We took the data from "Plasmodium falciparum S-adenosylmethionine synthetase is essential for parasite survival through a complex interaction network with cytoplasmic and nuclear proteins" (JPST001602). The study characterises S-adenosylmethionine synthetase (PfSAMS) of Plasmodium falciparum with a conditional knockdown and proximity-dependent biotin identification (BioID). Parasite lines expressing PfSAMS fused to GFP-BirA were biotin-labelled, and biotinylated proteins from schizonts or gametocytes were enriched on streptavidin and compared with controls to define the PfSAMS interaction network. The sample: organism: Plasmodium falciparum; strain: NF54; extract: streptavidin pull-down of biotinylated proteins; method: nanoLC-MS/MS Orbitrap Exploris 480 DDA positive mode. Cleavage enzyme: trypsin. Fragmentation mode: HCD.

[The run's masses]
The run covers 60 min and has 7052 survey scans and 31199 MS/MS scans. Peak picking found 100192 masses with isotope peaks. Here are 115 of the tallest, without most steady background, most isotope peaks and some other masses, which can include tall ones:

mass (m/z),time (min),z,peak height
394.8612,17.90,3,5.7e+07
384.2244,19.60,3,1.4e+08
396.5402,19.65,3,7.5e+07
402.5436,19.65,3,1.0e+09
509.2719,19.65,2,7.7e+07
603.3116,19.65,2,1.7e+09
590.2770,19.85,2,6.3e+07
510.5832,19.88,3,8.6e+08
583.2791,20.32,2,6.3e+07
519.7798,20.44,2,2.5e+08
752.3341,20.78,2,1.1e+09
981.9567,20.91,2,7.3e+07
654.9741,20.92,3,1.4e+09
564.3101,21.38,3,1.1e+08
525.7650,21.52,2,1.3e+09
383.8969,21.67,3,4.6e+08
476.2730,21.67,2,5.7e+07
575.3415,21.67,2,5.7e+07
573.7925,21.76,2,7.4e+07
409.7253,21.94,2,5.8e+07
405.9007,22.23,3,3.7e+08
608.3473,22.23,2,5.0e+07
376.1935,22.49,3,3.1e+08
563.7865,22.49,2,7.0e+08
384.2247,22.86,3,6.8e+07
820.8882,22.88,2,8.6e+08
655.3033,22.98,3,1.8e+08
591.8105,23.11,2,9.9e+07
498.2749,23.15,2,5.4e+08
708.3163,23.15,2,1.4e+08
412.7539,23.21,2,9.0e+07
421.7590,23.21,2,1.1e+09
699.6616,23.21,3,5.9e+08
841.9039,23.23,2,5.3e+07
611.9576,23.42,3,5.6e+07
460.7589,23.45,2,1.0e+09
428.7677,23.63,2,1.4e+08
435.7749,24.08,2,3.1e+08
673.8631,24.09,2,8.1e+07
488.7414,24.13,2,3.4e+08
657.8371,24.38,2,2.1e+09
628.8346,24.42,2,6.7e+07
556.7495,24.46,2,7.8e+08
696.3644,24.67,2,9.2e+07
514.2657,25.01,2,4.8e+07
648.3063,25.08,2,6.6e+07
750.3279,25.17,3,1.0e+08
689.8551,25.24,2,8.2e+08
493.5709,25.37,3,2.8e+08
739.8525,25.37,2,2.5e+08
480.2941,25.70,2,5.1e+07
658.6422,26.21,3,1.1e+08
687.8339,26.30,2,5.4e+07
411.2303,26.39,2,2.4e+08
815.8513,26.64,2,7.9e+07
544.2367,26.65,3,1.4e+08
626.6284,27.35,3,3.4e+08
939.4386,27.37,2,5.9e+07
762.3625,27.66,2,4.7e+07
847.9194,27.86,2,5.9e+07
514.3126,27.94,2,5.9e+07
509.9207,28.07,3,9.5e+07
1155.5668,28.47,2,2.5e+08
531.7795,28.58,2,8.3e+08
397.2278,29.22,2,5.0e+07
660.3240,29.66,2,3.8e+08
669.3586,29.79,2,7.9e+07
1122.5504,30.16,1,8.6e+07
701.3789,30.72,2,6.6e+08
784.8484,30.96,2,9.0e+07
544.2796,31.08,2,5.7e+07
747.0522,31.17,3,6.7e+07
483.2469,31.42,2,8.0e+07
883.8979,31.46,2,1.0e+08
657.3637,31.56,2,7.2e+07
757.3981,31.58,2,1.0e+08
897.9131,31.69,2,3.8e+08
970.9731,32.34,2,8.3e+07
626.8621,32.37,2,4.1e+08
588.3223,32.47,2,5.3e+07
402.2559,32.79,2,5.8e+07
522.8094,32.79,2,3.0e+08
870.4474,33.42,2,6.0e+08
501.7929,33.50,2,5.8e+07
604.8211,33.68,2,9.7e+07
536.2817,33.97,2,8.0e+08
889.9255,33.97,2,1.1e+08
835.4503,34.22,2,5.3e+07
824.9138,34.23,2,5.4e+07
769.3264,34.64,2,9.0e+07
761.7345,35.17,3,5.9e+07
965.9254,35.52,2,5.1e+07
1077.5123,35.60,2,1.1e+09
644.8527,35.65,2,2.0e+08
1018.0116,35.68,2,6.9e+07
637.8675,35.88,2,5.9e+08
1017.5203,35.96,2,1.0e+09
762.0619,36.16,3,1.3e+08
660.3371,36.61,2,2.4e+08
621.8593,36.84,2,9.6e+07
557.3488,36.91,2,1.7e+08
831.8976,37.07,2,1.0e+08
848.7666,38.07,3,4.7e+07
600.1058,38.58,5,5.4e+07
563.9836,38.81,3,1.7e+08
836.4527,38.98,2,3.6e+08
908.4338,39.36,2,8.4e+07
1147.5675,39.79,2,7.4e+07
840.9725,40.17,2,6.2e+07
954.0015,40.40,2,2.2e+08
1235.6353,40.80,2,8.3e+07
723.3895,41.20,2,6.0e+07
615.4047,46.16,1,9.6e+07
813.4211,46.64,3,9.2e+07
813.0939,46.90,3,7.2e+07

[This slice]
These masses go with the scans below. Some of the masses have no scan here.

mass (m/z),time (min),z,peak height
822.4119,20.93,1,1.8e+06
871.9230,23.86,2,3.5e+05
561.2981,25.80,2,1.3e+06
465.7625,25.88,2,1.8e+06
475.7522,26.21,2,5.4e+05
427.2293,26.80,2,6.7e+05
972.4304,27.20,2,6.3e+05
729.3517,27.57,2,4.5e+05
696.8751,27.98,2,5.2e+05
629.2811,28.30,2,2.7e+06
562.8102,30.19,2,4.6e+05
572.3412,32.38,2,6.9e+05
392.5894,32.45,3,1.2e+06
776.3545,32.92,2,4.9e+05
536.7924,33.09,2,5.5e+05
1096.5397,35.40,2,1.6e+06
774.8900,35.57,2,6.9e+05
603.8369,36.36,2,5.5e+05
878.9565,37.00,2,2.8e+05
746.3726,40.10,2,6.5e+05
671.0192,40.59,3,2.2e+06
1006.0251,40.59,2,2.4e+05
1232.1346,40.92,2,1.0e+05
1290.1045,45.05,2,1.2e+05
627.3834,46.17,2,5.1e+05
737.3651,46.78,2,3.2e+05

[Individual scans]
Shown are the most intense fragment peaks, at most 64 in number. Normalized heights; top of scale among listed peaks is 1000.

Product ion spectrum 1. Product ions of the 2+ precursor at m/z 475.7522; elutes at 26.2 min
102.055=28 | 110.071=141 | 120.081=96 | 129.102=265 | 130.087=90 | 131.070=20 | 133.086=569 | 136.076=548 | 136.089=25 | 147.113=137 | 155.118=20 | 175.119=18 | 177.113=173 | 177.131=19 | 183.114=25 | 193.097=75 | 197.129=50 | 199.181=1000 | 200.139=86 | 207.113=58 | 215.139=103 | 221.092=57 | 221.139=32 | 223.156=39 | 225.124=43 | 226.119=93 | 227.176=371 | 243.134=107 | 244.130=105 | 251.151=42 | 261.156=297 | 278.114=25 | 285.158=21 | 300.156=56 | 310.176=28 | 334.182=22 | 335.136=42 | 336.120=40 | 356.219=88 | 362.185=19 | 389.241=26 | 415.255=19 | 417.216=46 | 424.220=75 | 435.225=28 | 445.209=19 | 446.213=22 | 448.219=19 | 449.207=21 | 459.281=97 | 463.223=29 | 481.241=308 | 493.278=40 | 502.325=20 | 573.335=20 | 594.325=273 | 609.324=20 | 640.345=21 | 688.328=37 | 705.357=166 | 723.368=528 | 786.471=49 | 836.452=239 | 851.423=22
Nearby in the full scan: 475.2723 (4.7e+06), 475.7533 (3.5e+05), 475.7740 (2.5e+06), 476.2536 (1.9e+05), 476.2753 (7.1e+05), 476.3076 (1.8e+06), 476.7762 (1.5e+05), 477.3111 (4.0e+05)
Peptide call: FSDLLNNK
Match probability: 40%
Fragment ions:
261.156  y2
129.102  y1-H2O
147.113  y1
244.130  y2-NH3
120.081  imm F
130.087  y1-NH3
207.113  a2
463.223  b4
435.225  a4
445.209  b4-H2O

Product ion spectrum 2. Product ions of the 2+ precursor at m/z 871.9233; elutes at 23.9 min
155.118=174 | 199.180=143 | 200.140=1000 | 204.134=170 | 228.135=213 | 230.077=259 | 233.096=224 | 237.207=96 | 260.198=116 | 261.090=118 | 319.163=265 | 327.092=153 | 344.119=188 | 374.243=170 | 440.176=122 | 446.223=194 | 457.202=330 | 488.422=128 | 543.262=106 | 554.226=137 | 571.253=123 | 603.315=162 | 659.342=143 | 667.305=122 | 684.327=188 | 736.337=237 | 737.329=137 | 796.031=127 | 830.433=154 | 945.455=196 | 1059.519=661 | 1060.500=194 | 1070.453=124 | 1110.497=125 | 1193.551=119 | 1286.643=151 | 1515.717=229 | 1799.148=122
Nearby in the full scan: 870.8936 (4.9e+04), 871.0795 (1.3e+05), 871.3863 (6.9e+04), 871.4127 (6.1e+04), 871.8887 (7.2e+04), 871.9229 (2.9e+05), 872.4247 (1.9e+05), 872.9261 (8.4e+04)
Peptide call: NINDNINDNINDNIK
Match probability: 98%
Fragment ions:
200.140  a2
1059.519  y9
457.202  b4
230.077  int ND
1515.717  y13
228.135  b2
945.455  y8
684.327  b6
374.243  y3
603.315  y5
830.433  y7
1286.643  y11
554.226  b5-NH3
571.253  b5
667.305  b6-NH3
440.176  b4-NH3
260.198  y2

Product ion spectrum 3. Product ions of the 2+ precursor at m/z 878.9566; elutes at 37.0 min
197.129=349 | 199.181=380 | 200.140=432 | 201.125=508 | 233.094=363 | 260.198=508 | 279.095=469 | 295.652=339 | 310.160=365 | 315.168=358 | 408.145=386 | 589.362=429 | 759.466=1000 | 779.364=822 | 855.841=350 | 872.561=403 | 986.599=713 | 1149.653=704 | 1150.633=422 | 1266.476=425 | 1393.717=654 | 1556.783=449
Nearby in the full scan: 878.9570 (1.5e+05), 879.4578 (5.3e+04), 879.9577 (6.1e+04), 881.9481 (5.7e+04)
Peptide call: ISYDEYNLAVDTIIK
Match probability: 99%
Fragment ions:
759.466  y7
986.599  y9
1149.653  y10
1393.717  y12
201.125  b2
260.198  y2
1556.783  y13
589.362  y5
872.561  y8
408.145  int YDE

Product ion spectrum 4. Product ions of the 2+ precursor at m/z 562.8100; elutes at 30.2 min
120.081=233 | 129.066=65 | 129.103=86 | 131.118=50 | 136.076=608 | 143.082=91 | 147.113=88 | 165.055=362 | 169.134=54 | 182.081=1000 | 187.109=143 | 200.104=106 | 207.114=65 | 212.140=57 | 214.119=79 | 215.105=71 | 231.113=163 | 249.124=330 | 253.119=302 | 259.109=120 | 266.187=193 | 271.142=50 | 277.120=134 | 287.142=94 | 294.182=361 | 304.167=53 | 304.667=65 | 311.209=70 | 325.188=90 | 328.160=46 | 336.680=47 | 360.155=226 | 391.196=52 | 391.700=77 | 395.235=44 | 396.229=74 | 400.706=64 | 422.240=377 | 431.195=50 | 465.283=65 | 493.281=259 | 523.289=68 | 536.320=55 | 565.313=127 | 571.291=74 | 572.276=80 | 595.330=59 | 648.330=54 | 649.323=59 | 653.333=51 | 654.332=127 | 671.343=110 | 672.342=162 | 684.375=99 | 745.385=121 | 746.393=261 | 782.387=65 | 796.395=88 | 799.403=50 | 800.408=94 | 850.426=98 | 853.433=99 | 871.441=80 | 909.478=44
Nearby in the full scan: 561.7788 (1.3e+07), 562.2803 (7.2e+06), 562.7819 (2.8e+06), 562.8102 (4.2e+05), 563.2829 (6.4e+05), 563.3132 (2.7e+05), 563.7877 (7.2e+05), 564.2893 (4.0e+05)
Peptide call: VNNILYNFK
Match probability: 98%
Fragment ions:
136.076  imm Y
294.182  y2
120.081  imm F
684.375  y5
147.113  y1
129.103  y1-H2O
214.119  b2
571.291  y4
536.320  b5-H2O
391.196  y3-NH3
328.160  b3

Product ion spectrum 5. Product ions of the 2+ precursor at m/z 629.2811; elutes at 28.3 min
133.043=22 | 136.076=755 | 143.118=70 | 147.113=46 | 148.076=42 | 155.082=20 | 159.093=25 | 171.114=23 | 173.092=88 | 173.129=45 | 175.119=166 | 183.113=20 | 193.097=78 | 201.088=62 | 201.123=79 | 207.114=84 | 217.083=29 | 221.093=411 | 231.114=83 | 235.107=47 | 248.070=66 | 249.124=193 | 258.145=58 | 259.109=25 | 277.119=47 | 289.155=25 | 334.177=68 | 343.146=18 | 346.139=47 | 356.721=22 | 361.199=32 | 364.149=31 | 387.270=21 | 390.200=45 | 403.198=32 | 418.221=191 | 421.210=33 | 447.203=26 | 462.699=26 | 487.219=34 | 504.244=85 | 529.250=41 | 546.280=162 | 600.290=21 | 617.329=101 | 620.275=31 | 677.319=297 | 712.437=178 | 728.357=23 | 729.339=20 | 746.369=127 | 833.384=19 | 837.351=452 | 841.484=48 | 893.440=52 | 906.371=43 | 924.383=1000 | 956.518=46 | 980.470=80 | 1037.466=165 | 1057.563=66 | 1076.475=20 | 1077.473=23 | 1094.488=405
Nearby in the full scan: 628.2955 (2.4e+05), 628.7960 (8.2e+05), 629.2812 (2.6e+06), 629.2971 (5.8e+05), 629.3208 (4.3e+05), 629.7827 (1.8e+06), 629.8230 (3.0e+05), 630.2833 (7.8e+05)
Peptide call: YGLSC[+57.0215]MQGWR
Match probability: 99%
Fragment ions:
924.383  y7
136.076  imm Y
837.351  y6
221.093  b2
1094.488  y9
677.319  y5
418.221  y3
175.119  y1
1037.466  y8
546.280  y4
201.123  int LS
193.097  a2
143.118  int GL-CO
334.177  b3
248.070  int SC[+57.0215]
258.145  int GLS
173.129  int LS-CO
906.371  y7-H2O
529.250  y4-NH3
421.210  b4
361.199  y2
403.198  b4-H2O
620.275  precursor-H2O²⁺
462.699  y7²⁺
159.093  imm W
171.114  int GL
1077.473  y9-NH3
133.043  imm C(cam)
1076.475  y9-H2O
183.113  int LS-H2O

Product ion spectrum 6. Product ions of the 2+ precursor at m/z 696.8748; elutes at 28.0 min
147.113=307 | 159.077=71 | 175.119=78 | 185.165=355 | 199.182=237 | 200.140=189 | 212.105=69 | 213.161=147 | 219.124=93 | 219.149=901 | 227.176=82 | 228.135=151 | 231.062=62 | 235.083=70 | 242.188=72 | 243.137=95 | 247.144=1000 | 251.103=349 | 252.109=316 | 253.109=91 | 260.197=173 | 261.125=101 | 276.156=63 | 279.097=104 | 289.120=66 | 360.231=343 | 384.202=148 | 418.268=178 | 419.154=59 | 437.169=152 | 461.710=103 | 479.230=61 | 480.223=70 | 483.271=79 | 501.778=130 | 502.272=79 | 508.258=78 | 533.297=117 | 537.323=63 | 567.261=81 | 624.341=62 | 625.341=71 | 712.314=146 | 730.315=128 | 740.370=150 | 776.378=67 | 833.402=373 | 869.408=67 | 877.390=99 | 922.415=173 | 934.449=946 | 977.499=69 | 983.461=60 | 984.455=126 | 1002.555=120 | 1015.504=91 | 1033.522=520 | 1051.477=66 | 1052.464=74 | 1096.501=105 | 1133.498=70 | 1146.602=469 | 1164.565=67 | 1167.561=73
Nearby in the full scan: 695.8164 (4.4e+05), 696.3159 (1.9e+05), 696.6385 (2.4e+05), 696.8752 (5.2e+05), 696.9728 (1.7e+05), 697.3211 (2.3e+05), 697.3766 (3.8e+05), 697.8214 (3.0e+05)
Peptide call: FVIVTGNEDGTIK
Match probability: 99%
Fragment ions:
247.144  b2
934.449  y9
219.149  a2
1033.522  y10
1146.602  y11
833.402  y8
185.165  int VI-CO
360.231  b3
147.113  y1
418.268  y4
260.197  y2
213.161  int VI
533.297  y5
1015.504  y10-H2O
508.258  y10-H2O²⁺
242.188  y2-H2O
159.077  int TG
776.378  y7

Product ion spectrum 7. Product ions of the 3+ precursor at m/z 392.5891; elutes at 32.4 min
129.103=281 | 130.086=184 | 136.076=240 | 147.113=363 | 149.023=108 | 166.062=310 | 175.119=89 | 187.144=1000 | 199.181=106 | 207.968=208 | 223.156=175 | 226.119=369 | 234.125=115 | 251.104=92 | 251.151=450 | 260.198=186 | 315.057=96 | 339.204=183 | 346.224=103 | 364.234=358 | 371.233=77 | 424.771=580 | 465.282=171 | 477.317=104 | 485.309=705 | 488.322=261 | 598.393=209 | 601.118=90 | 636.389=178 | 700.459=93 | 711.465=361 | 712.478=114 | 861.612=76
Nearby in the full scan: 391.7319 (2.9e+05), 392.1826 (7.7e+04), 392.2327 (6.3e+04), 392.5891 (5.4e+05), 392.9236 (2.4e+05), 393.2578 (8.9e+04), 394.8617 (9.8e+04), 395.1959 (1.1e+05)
Peptide call: TIIHILPQLK
Match probability: 99%
Fragment ions:
187.144  a2
485.309  y4
424.771  y7²⁺
251.151  int IH
226.119  int PQ
147.113  y1
364.234  int IIH
129.103  y1-H2O
598.393  y5
260.198  y2
130.086  y1-NH3
339.204  int LPQ
223.156  int IH-CO
465.282  b4
477.317  int IIHI
371.233  y3-NH3

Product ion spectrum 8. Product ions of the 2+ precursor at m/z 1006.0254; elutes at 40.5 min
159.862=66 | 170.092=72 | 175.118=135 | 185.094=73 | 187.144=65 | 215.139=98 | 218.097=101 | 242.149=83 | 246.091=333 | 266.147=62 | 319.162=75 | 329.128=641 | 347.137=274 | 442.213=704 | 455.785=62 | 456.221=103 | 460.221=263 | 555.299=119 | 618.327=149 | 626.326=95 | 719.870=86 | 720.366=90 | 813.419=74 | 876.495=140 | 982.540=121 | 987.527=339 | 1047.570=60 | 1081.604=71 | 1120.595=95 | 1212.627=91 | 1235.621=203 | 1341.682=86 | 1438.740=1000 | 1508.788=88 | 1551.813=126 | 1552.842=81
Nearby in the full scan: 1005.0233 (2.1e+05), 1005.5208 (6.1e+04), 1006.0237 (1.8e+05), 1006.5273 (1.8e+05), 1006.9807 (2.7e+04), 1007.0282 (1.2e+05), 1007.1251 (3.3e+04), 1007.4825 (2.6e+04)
Peptide call: NMTIIPEMVGSIVAVHN[+0.9840]GK
Match probability: 90%
Fragment ions:
1438.740  y14
442.213  b4-H2O
329.128  b3-H2O
246.091  b2
347.137  b3
460.221  b4
1551.813  y15
982.540  y10
555.299  y5
456.221  y4
218.097  a2
215.139  int TI
626.326  y6
1212.627  y12
720.366  y14²⁺ iso1
719.870  y14²⁺
1341.682  y13
319.162  y3
1081.604  y11
187.144  int TI-CO

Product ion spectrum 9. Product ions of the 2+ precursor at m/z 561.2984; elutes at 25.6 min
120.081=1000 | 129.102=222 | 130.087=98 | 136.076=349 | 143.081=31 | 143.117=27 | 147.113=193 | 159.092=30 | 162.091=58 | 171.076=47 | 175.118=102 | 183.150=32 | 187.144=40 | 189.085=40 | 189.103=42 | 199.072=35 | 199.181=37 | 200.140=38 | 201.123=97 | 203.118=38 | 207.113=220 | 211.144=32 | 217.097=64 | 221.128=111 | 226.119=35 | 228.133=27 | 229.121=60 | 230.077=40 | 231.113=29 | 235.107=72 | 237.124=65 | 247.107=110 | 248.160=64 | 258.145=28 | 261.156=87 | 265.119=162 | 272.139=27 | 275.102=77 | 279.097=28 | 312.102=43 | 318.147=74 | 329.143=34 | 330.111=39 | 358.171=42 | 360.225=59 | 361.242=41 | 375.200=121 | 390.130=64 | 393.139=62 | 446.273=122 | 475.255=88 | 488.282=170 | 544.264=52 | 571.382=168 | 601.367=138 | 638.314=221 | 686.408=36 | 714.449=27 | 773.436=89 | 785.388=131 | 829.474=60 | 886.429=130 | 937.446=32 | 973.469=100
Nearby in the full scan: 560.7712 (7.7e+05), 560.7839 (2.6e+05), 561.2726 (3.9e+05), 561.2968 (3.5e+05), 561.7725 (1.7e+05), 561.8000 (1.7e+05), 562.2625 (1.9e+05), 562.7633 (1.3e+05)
Peptide call: EYDIIINNK
Match probability: 99%
Fragment ions:
136.076  imm Y
129.102  y1-H2O
147.113  y1
488.282  y4
265.119  a2
601.367  y5
375.200  y3
130.087  y1-NH3
261.156  y2
275.102  b2-H2O
390.130  b3-H2O
829.474  y7
358.171  y3-NH3
714.449  y6
Probably mixed in: FSTFYDNVK [z=2] - b2 235.107, y3 360.225, y5 638.314, y6 785.388, y7 886.429, y8 973.469

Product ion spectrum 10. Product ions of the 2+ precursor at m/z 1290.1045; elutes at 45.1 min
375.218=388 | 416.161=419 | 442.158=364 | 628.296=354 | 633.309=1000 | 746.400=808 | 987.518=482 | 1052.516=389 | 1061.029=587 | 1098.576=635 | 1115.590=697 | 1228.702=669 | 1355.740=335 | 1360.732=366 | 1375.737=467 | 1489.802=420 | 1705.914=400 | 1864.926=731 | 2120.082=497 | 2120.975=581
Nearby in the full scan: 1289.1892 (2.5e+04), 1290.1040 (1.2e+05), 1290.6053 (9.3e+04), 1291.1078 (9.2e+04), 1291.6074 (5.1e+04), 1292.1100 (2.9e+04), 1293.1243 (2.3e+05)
Peptide call: EDNTPSAC[+57.0215]NTNFIQQIIEEDLK
Match probability: 90%
Fragment ions:
633.309  y5
746.400  y6
1864.926  y15
1115.590  y9
1228.702  y10
1098.576  y9-NH3
987.518  y8
1375.737  y11
1489.802  y12
416.161  int PSAC[+57.0215]
375.218  y3
442.158  b4-H2O

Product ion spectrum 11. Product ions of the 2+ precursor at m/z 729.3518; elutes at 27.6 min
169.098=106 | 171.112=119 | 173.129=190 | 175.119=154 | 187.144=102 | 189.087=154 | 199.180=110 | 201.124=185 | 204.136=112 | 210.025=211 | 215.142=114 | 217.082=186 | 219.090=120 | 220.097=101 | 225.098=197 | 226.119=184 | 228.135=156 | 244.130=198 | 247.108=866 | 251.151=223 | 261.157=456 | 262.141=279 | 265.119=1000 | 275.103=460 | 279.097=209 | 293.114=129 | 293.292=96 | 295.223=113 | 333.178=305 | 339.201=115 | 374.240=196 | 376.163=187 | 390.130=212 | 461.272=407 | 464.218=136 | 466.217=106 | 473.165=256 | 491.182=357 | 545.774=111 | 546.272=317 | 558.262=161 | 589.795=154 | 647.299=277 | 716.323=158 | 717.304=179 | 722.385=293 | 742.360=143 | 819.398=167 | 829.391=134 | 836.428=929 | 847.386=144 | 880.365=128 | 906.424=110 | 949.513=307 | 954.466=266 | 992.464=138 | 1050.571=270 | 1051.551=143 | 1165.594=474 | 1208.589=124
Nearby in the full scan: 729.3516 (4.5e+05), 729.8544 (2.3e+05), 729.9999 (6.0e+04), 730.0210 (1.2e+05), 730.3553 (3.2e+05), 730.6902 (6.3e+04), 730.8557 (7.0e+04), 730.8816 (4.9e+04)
Peptide call: EYDTINNFSLNK
Match probability: 99%
Fragment ions:
265.119  a2
836.428  y7
1165.594  y10
275.103  b2-H2O
261.157  y2
461.272  y4
491.182  b4-H2O
949.513  y8
722.385  y6
390.130  b3-H2O
279.097  int YD
244.130  y2-NH3
374.240  y3
173.129  int SL-CO
376.163  int NNF
217.082  int DT
201.124  int SL
819.398  y7-NH3
228.135  int IN
189.087  int DT-CO
293.114  b2
215.142  int TI
187.144  int TI-CO

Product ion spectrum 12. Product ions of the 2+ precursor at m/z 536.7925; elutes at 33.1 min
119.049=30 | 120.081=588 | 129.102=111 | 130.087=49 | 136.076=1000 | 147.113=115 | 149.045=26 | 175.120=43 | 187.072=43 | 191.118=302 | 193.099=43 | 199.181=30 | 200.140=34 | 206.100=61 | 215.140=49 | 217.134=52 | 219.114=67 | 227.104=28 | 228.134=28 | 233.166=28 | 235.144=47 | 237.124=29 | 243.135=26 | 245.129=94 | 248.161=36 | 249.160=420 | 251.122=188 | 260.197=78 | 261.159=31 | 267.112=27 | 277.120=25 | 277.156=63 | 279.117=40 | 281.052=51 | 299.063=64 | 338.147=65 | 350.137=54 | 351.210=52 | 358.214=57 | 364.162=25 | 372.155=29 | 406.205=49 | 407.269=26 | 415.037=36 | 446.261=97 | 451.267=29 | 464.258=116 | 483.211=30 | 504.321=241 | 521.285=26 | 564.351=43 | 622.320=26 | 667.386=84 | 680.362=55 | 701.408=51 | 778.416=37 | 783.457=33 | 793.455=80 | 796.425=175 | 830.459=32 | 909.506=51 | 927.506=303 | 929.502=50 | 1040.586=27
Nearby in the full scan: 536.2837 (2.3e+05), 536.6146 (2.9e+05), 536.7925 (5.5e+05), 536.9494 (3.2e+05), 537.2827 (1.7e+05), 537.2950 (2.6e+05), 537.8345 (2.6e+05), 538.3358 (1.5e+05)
Peptide call: YIEYPFLK
Match probability: 99%
Fragment ions:
136.076  imm Y
120.081  imm F
249.160  a2
504.321  y4
796.425  y6
147.113  y1
129.102  y1-H2O
446.261  y7-H2O²⁺
245.129  int PF
667.386  y5
260.197  y2
277.156  b2
358.214  int PFL
217.134  int PF-CO
909.506  y7
215.140  int IE-CO
406.205  b3
130.087  y1-NH3
778.416  y6-H2O
261.159  int FL
233.166  int FL-CO
407.269  y3
243.135  int IE

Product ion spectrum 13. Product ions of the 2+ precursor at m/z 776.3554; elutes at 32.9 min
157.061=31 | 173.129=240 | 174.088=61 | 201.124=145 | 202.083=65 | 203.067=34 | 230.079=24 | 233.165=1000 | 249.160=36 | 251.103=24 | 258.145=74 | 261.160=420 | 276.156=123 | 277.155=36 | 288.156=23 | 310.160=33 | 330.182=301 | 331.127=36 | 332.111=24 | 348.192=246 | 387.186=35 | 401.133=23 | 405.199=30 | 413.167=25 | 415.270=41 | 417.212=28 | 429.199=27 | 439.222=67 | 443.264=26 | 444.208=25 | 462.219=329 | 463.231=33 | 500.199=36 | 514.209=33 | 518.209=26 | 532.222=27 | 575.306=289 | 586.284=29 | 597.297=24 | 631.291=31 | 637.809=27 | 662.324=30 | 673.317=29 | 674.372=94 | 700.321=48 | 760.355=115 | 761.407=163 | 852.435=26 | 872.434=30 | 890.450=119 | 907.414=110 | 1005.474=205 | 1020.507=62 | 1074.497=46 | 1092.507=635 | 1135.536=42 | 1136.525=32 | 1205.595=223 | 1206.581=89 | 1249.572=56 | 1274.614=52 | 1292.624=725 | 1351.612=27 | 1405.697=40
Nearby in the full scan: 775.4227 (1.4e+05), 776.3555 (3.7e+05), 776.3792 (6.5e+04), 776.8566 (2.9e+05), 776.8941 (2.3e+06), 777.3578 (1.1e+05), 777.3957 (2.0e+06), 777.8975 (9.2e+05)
Peptide call: NSTNDLFSSFYEK
Match probability: 90%
Fragment ions:
276.156  y2
760.355  y6
907.414  y7
258.145  y2-H2O
439.222  y3
202.083  b2
1020.507  y8
174.088  a2
1249.572  y10
1135.536  y9
586.284  y4
673.317  y5

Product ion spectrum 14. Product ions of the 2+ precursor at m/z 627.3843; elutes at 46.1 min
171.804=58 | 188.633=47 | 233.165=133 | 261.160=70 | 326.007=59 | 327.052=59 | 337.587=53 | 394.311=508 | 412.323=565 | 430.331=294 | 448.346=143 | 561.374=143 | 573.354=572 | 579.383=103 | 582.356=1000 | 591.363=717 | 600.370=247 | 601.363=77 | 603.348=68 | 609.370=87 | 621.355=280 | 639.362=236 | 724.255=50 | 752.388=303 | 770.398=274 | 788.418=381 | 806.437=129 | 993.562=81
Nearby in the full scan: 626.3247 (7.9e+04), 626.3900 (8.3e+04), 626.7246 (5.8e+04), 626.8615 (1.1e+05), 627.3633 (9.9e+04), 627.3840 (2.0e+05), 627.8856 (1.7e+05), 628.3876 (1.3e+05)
Peptide call: unknown

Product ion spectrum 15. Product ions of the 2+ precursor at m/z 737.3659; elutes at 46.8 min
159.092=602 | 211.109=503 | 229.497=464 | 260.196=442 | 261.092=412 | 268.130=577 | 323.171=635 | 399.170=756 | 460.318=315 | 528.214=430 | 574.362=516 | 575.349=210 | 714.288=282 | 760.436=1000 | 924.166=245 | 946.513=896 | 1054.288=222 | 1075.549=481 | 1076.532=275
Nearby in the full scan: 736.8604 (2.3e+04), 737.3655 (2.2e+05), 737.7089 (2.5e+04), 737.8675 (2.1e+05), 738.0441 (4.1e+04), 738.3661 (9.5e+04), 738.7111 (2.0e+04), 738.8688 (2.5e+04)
Peptide call: LN[-17.0265]GMEWWNTVIK
Match probability: 75%
Fragment ions:
760.436  y6
946.513  y7
399.170  b4
159.092  imm W
268.130  b3
574.362  y5
211.109  b2
1075.549  y8
260.196  y2
528.214  b5
261.092  int ME
460.318  y4
714.288  b6

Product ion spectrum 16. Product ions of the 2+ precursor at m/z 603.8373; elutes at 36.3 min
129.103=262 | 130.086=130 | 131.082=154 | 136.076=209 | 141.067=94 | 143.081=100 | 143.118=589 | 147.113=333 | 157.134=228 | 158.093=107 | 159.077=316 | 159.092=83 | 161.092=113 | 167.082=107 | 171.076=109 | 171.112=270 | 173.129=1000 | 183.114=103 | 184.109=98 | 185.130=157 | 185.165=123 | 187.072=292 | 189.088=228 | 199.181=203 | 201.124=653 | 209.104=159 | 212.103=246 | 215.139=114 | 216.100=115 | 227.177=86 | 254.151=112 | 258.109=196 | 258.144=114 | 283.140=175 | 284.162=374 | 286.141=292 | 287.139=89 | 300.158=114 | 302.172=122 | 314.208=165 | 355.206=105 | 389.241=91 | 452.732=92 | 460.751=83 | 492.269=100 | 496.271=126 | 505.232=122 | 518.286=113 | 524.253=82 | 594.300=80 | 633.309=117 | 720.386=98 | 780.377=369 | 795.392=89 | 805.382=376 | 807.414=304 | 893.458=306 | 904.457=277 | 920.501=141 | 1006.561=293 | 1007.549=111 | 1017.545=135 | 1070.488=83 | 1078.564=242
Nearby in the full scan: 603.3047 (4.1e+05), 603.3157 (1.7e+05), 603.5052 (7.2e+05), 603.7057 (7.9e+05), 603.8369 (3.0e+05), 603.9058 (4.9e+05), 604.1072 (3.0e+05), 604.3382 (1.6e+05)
Peptide call: SIILFDEIEK
Match probability: 99%
Fragment ions:
173.129  a2
201.124  b2
780.377  y6
147.113  y1
893.458  y7
129.103  y1-H2O
314.208  b3
130.086  y1-NH3
505.232  int LFDE
633.309  y5
258.144  y2-H2O
518.286  y4
183.114  b2-H2O
389.241  y3

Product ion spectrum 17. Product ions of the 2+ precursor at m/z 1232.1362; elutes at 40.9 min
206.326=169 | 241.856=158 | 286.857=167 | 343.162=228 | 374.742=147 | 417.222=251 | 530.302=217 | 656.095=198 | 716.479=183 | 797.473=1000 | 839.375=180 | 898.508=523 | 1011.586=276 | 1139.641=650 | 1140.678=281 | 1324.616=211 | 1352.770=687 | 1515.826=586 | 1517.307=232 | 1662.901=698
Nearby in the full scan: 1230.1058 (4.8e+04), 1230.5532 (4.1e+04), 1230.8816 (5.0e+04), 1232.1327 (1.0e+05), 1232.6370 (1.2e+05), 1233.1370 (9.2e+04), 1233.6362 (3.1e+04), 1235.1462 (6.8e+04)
Peptide call: ENVTEDIFYNVQLTPVAINAGR
Match probability: 90%
Fragment ions:
797.473  y8
1662.901  y15
1352.770  y13
1139.641  y11
1515.826  y14
898.508  y9
1011.586  y10
417.222  y4
343.162  b3
530.302  y5
1324.616  b11

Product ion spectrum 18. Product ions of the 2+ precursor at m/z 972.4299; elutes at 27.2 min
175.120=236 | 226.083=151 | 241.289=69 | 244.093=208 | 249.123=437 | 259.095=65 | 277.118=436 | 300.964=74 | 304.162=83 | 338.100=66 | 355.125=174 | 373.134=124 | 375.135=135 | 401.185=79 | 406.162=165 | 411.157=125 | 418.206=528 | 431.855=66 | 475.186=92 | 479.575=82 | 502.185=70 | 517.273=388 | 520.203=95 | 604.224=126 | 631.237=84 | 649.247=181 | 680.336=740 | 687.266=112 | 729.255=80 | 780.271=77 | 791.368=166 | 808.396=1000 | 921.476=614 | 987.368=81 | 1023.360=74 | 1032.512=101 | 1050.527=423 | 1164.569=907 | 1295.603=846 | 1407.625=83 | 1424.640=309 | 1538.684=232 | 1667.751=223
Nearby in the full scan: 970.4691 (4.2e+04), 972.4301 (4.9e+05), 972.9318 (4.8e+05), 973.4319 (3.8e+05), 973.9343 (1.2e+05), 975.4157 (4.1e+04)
Peptide call: FEENEMNEIQYVNER
Match probability: 99%
Fragment ions:
808.396  y6
1164.569  y9
1295.603  y10
680.336  y5
921.476  y7
418.206  y3
249.123  a2
277.118  b2
1050.527  y8
517.273  y4
1424.640  y11
175.120  y1
1538.684  y12
1667.751  y13
244.093  int EN
649.247  b5
355.125  int EEN-H2O
791.368  y6-NH3
406.162  b3
226.083  int EN-H2O
375.135  int NEM
373.134  int EEN
1032.512  y8-H2O
520.203  b4
631.237  b5-H2O
1407.625  y11-NH3
304.162  y2
401.185  y3-NH3
1023.360  b8
502.185  b4-H2O
259.095  int EE

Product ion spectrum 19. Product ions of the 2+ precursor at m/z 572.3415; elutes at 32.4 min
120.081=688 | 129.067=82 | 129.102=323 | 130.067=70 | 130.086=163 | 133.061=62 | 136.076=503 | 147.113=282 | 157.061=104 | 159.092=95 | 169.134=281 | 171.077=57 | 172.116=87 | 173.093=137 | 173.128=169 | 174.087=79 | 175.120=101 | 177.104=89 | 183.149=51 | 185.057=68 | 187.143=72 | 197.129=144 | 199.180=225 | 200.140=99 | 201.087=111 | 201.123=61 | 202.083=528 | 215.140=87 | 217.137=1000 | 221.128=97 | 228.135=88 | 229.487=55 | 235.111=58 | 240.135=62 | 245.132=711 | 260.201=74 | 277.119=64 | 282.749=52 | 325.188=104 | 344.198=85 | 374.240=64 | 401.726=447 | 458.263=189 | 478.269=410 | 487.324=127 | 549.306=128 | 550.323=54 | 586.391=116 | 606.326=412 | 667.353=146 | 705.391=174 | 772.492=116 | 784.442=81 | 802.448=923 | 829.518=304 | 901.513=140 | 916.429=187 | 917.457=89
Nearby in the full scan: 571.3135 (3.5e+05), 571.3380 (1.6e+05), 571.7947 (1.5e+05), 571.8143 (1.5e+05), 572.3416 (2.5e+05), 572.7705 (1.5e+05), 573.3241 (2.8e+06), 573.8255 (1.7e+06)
Peptide call: SNLGSVVLNLK
Match probability: 99%
Fragment ions:
202.083  b2
129.102  y1-H2O
829.518  y8
147.113  y1
130.086  y1-NH3
487.324  y4
586.391  y5
772.492  y7
174.087  a2
260.201  y2
185.057  b2-NH3
374.240  y3

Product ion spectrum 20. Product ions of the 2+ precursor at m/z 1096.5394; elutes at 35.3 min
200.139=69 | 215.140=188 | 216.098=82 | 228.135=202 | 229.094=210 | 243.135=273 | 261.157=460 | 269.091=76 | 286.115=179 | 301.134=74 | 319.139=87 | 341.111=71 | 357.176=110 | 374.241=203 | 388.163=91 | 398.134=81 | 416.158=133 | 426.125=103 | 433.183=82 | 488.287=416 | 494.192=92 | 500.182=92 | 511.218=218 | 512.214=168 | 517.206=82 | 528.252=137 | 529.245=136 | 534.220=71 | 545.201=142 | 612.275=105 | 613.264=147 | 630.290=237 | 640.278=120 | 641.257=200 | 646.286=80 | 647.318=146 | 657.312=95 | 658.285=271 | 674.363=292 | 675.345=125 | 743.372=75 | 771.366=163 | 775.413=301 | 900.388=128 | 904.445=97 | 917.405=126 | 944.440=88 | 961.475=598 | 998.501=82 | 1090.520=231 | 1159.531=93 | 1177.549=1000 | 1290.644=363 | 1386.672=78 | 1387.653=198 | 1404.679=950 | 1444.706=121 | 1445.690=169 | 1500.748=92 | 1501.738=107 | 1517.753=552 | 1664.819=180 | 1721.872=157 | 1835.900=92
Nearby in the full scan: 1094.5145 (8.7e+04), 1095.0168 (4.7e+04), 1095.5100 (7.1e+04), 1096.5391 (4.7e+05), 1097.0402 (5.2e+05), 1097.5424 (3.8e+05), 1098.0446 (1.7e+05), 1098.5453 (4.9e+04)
Peptide call: LENNGFINLSEGETWNLNK
Match probability: 99%
Fragment ions:
1177.549  y10
1404.679  y12
961.475  y8
1517.753  y13
261.157  y2
488.287  y4
1290.644  y11
775.413  y6
674.363  y5
243.135  b2
658.285  b6-NH3
1090.520  y9
511.218  b5-NH3
229.094  int NN
374.241  y3
228.135  int IN
1387.653  y12-NH3
215.140  a2
1664.819  y14
286.115  int NNG
771.366  b7-NH3
1721.872  y15
357.176  b3
904.445  y7
1159.531  y10-H2O
1500.748  y13-NH3
1835.900  y16
944.440  y8-NH3
319.139  int NGF
998.501  b9-NH3
433.183  int NNGF
1386.672  y12-H2O
200.139  int IN-CO

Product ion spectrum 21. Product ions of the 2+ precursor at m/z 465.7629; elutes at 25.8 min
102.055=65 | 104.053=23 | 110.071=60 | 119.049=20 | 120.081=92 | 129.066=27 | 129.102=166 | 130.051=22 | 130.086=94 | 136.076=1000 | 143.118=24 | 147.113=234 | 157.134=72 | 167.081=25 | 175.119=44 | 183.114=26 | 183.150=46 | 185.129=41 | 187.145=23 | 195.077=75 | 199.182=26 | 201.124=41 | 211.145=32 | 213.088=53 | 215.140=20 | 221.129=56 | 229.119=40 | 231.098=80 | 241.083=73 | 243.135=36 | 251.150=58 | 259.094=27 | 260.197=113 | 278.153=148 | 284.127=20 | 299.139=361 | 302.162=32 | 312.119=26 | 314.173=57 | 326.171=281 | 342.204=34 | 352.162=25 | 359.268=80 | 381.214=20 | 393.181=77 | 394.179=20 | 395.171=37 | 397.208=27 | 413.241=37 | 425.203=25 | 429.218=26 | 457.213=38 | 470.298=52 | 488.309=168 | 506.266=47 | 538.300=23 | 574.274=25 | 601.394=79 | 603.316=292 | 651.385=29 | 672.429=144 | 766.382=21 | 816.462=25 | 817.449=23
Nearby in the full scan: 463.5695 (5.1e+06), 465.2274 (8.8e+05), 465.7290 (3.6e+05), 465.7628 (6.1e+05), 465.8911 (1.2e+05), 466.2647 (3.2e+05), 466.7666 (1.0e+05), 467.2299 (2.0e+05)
Peptide call: EEALEVLK
Match probability: 99%
Fragment ions:
147.113  y1
488.309  y4
129.102  y1-H2O
672.429  y6
260.197  y2
130.086  y1-NH3
359.268  y3
231.098  a2
601.394  y5
241.083  b2-H2O
102.055  a1
314.173  int EAL
470.298  y4-H2O
413.241  int ALEV
342.204  int LEV
259.094  b2
312.119  b3-H2O
425.203  b4-H2O
Probably mixed in: YYPLDMK [z=2] - y2 278.153, y3 393.181, y4 506.266, y5 603.316, y6 766.382

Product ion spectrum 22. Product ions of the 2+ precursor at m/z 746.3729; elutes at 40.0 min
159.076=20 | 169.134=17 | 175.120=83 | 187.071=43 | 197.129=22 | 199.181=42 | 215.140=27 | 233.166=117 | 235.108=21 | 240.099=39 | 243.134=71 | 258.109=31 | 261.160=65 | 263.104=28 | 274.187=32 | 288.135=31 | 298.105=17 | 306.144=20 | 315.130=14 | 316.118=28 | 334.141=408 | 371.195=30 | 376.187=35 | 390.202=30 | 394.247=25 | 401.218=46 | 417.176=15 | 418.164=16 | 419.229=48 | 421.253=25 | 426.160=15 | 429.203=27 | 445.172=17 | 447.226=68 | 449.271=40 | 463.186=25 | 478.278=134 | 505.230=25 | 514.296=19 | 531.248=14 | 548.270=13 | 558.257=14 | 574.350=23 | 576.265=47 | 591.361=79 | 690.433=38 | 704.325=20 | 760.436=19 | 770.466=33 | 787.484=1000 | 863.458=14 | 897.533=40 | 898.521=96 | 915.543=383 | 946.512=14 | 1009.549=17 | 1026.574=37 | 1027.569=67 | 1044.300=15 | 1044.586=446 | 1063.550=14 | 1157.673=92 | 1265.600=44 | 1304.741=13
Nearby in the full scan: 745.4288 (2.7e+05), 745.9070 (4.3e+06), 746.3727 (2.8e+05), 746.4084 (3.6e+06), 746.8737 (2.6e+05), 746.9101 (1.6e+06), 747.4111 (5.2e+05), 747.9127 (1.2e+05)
Peptide call: LN[+0.9840]GMEWWNTVIK
Match probability: 35%
Fragment ions:
574.350  y5
760.436  y6
417.176  b4
946.512  y7

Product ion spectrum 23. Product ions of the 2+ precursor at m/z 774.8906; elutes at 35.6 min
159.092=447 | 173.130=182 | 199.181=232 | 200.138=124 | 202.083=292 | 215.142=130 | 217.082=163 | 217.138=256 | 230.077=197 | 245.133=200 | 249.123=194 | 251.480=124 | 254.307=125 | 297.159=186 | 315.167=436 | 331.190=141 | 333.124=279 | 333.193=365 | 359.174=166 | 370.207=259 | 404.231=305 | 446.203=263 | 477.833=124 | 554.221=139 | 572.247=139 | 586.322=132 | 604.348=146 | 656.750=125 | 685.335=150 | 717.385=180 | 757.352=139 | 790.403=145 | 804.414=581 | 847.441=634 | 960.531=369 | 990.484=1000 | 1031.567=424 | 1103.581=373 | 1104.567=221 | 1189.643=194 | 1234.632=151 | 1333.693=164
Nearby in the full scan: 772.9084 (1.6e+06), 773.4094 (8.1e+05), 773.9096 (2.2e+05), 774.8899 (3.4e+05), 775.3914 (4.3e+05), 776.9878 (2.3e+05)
Peptide call: ISNMLWSNDDILK
Match probability: 90%
Fragment ions:
990.484  y8
804.414  y7
159.092  imm W
315.167  b3
1103.581  y9
333.124  int SNM
446.203  b4
297.159  b3-H2O
173.130  a2
717.385  y6
359.174  int NML
1234.632  y10
586.322  y5-NH3

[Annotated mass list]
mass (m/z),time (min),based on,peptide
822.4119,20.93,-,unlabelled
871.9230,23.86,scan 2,NINDNINDNINDNIK
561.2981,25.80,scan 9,EYDIIINNK
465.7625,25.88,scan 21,EEALEVLK
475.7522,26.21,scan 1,FSDLLNNK (only a guess)
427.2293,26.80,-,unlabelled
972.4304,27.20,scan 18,FEENEMNEIQYVNER
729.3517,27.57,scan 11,EYDTINNFSLNK
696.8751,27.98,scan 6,FVIVTGNEDGTIK
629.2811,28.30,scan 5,YGLSC[+57.0215]MQGWR
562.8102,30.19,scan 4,VNNILYNFK
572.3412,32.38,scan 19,SNLGSVVLNLK
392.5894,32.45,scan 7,TIIHILPQLK
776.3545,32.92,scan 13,NSTNDLFSSFYEK
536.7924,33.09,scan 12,YIEYPFLK
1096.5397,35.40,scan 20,LENNGFINLSEGETWNLNK
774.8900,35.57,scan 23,ISNMLWSNDDILK
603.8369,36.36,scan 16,SIILFDEIEK
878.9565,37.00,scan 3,ISYDEYNLAVDTIIK
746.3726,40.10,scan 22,LN[+0.9840]GMEWWNTVIK (only a guess)
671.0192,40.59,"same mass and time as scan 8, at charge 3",NMTIIPEMVGSIVAVHN[+0.9840]GK
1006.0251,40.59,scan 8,NMTIIPEMVGSIVAVHN[+0.9840]GK
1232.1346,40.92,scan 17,ENVTEDIFYNVQLTPVAINAGR
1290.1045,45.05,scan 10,EDNTPSAC[+57.0215]NTNFIQQIIEEDLK
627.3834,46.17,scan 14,unlabelled
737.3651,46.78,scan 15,LN[-17.0265]GMEWWNTVIK (uncertain)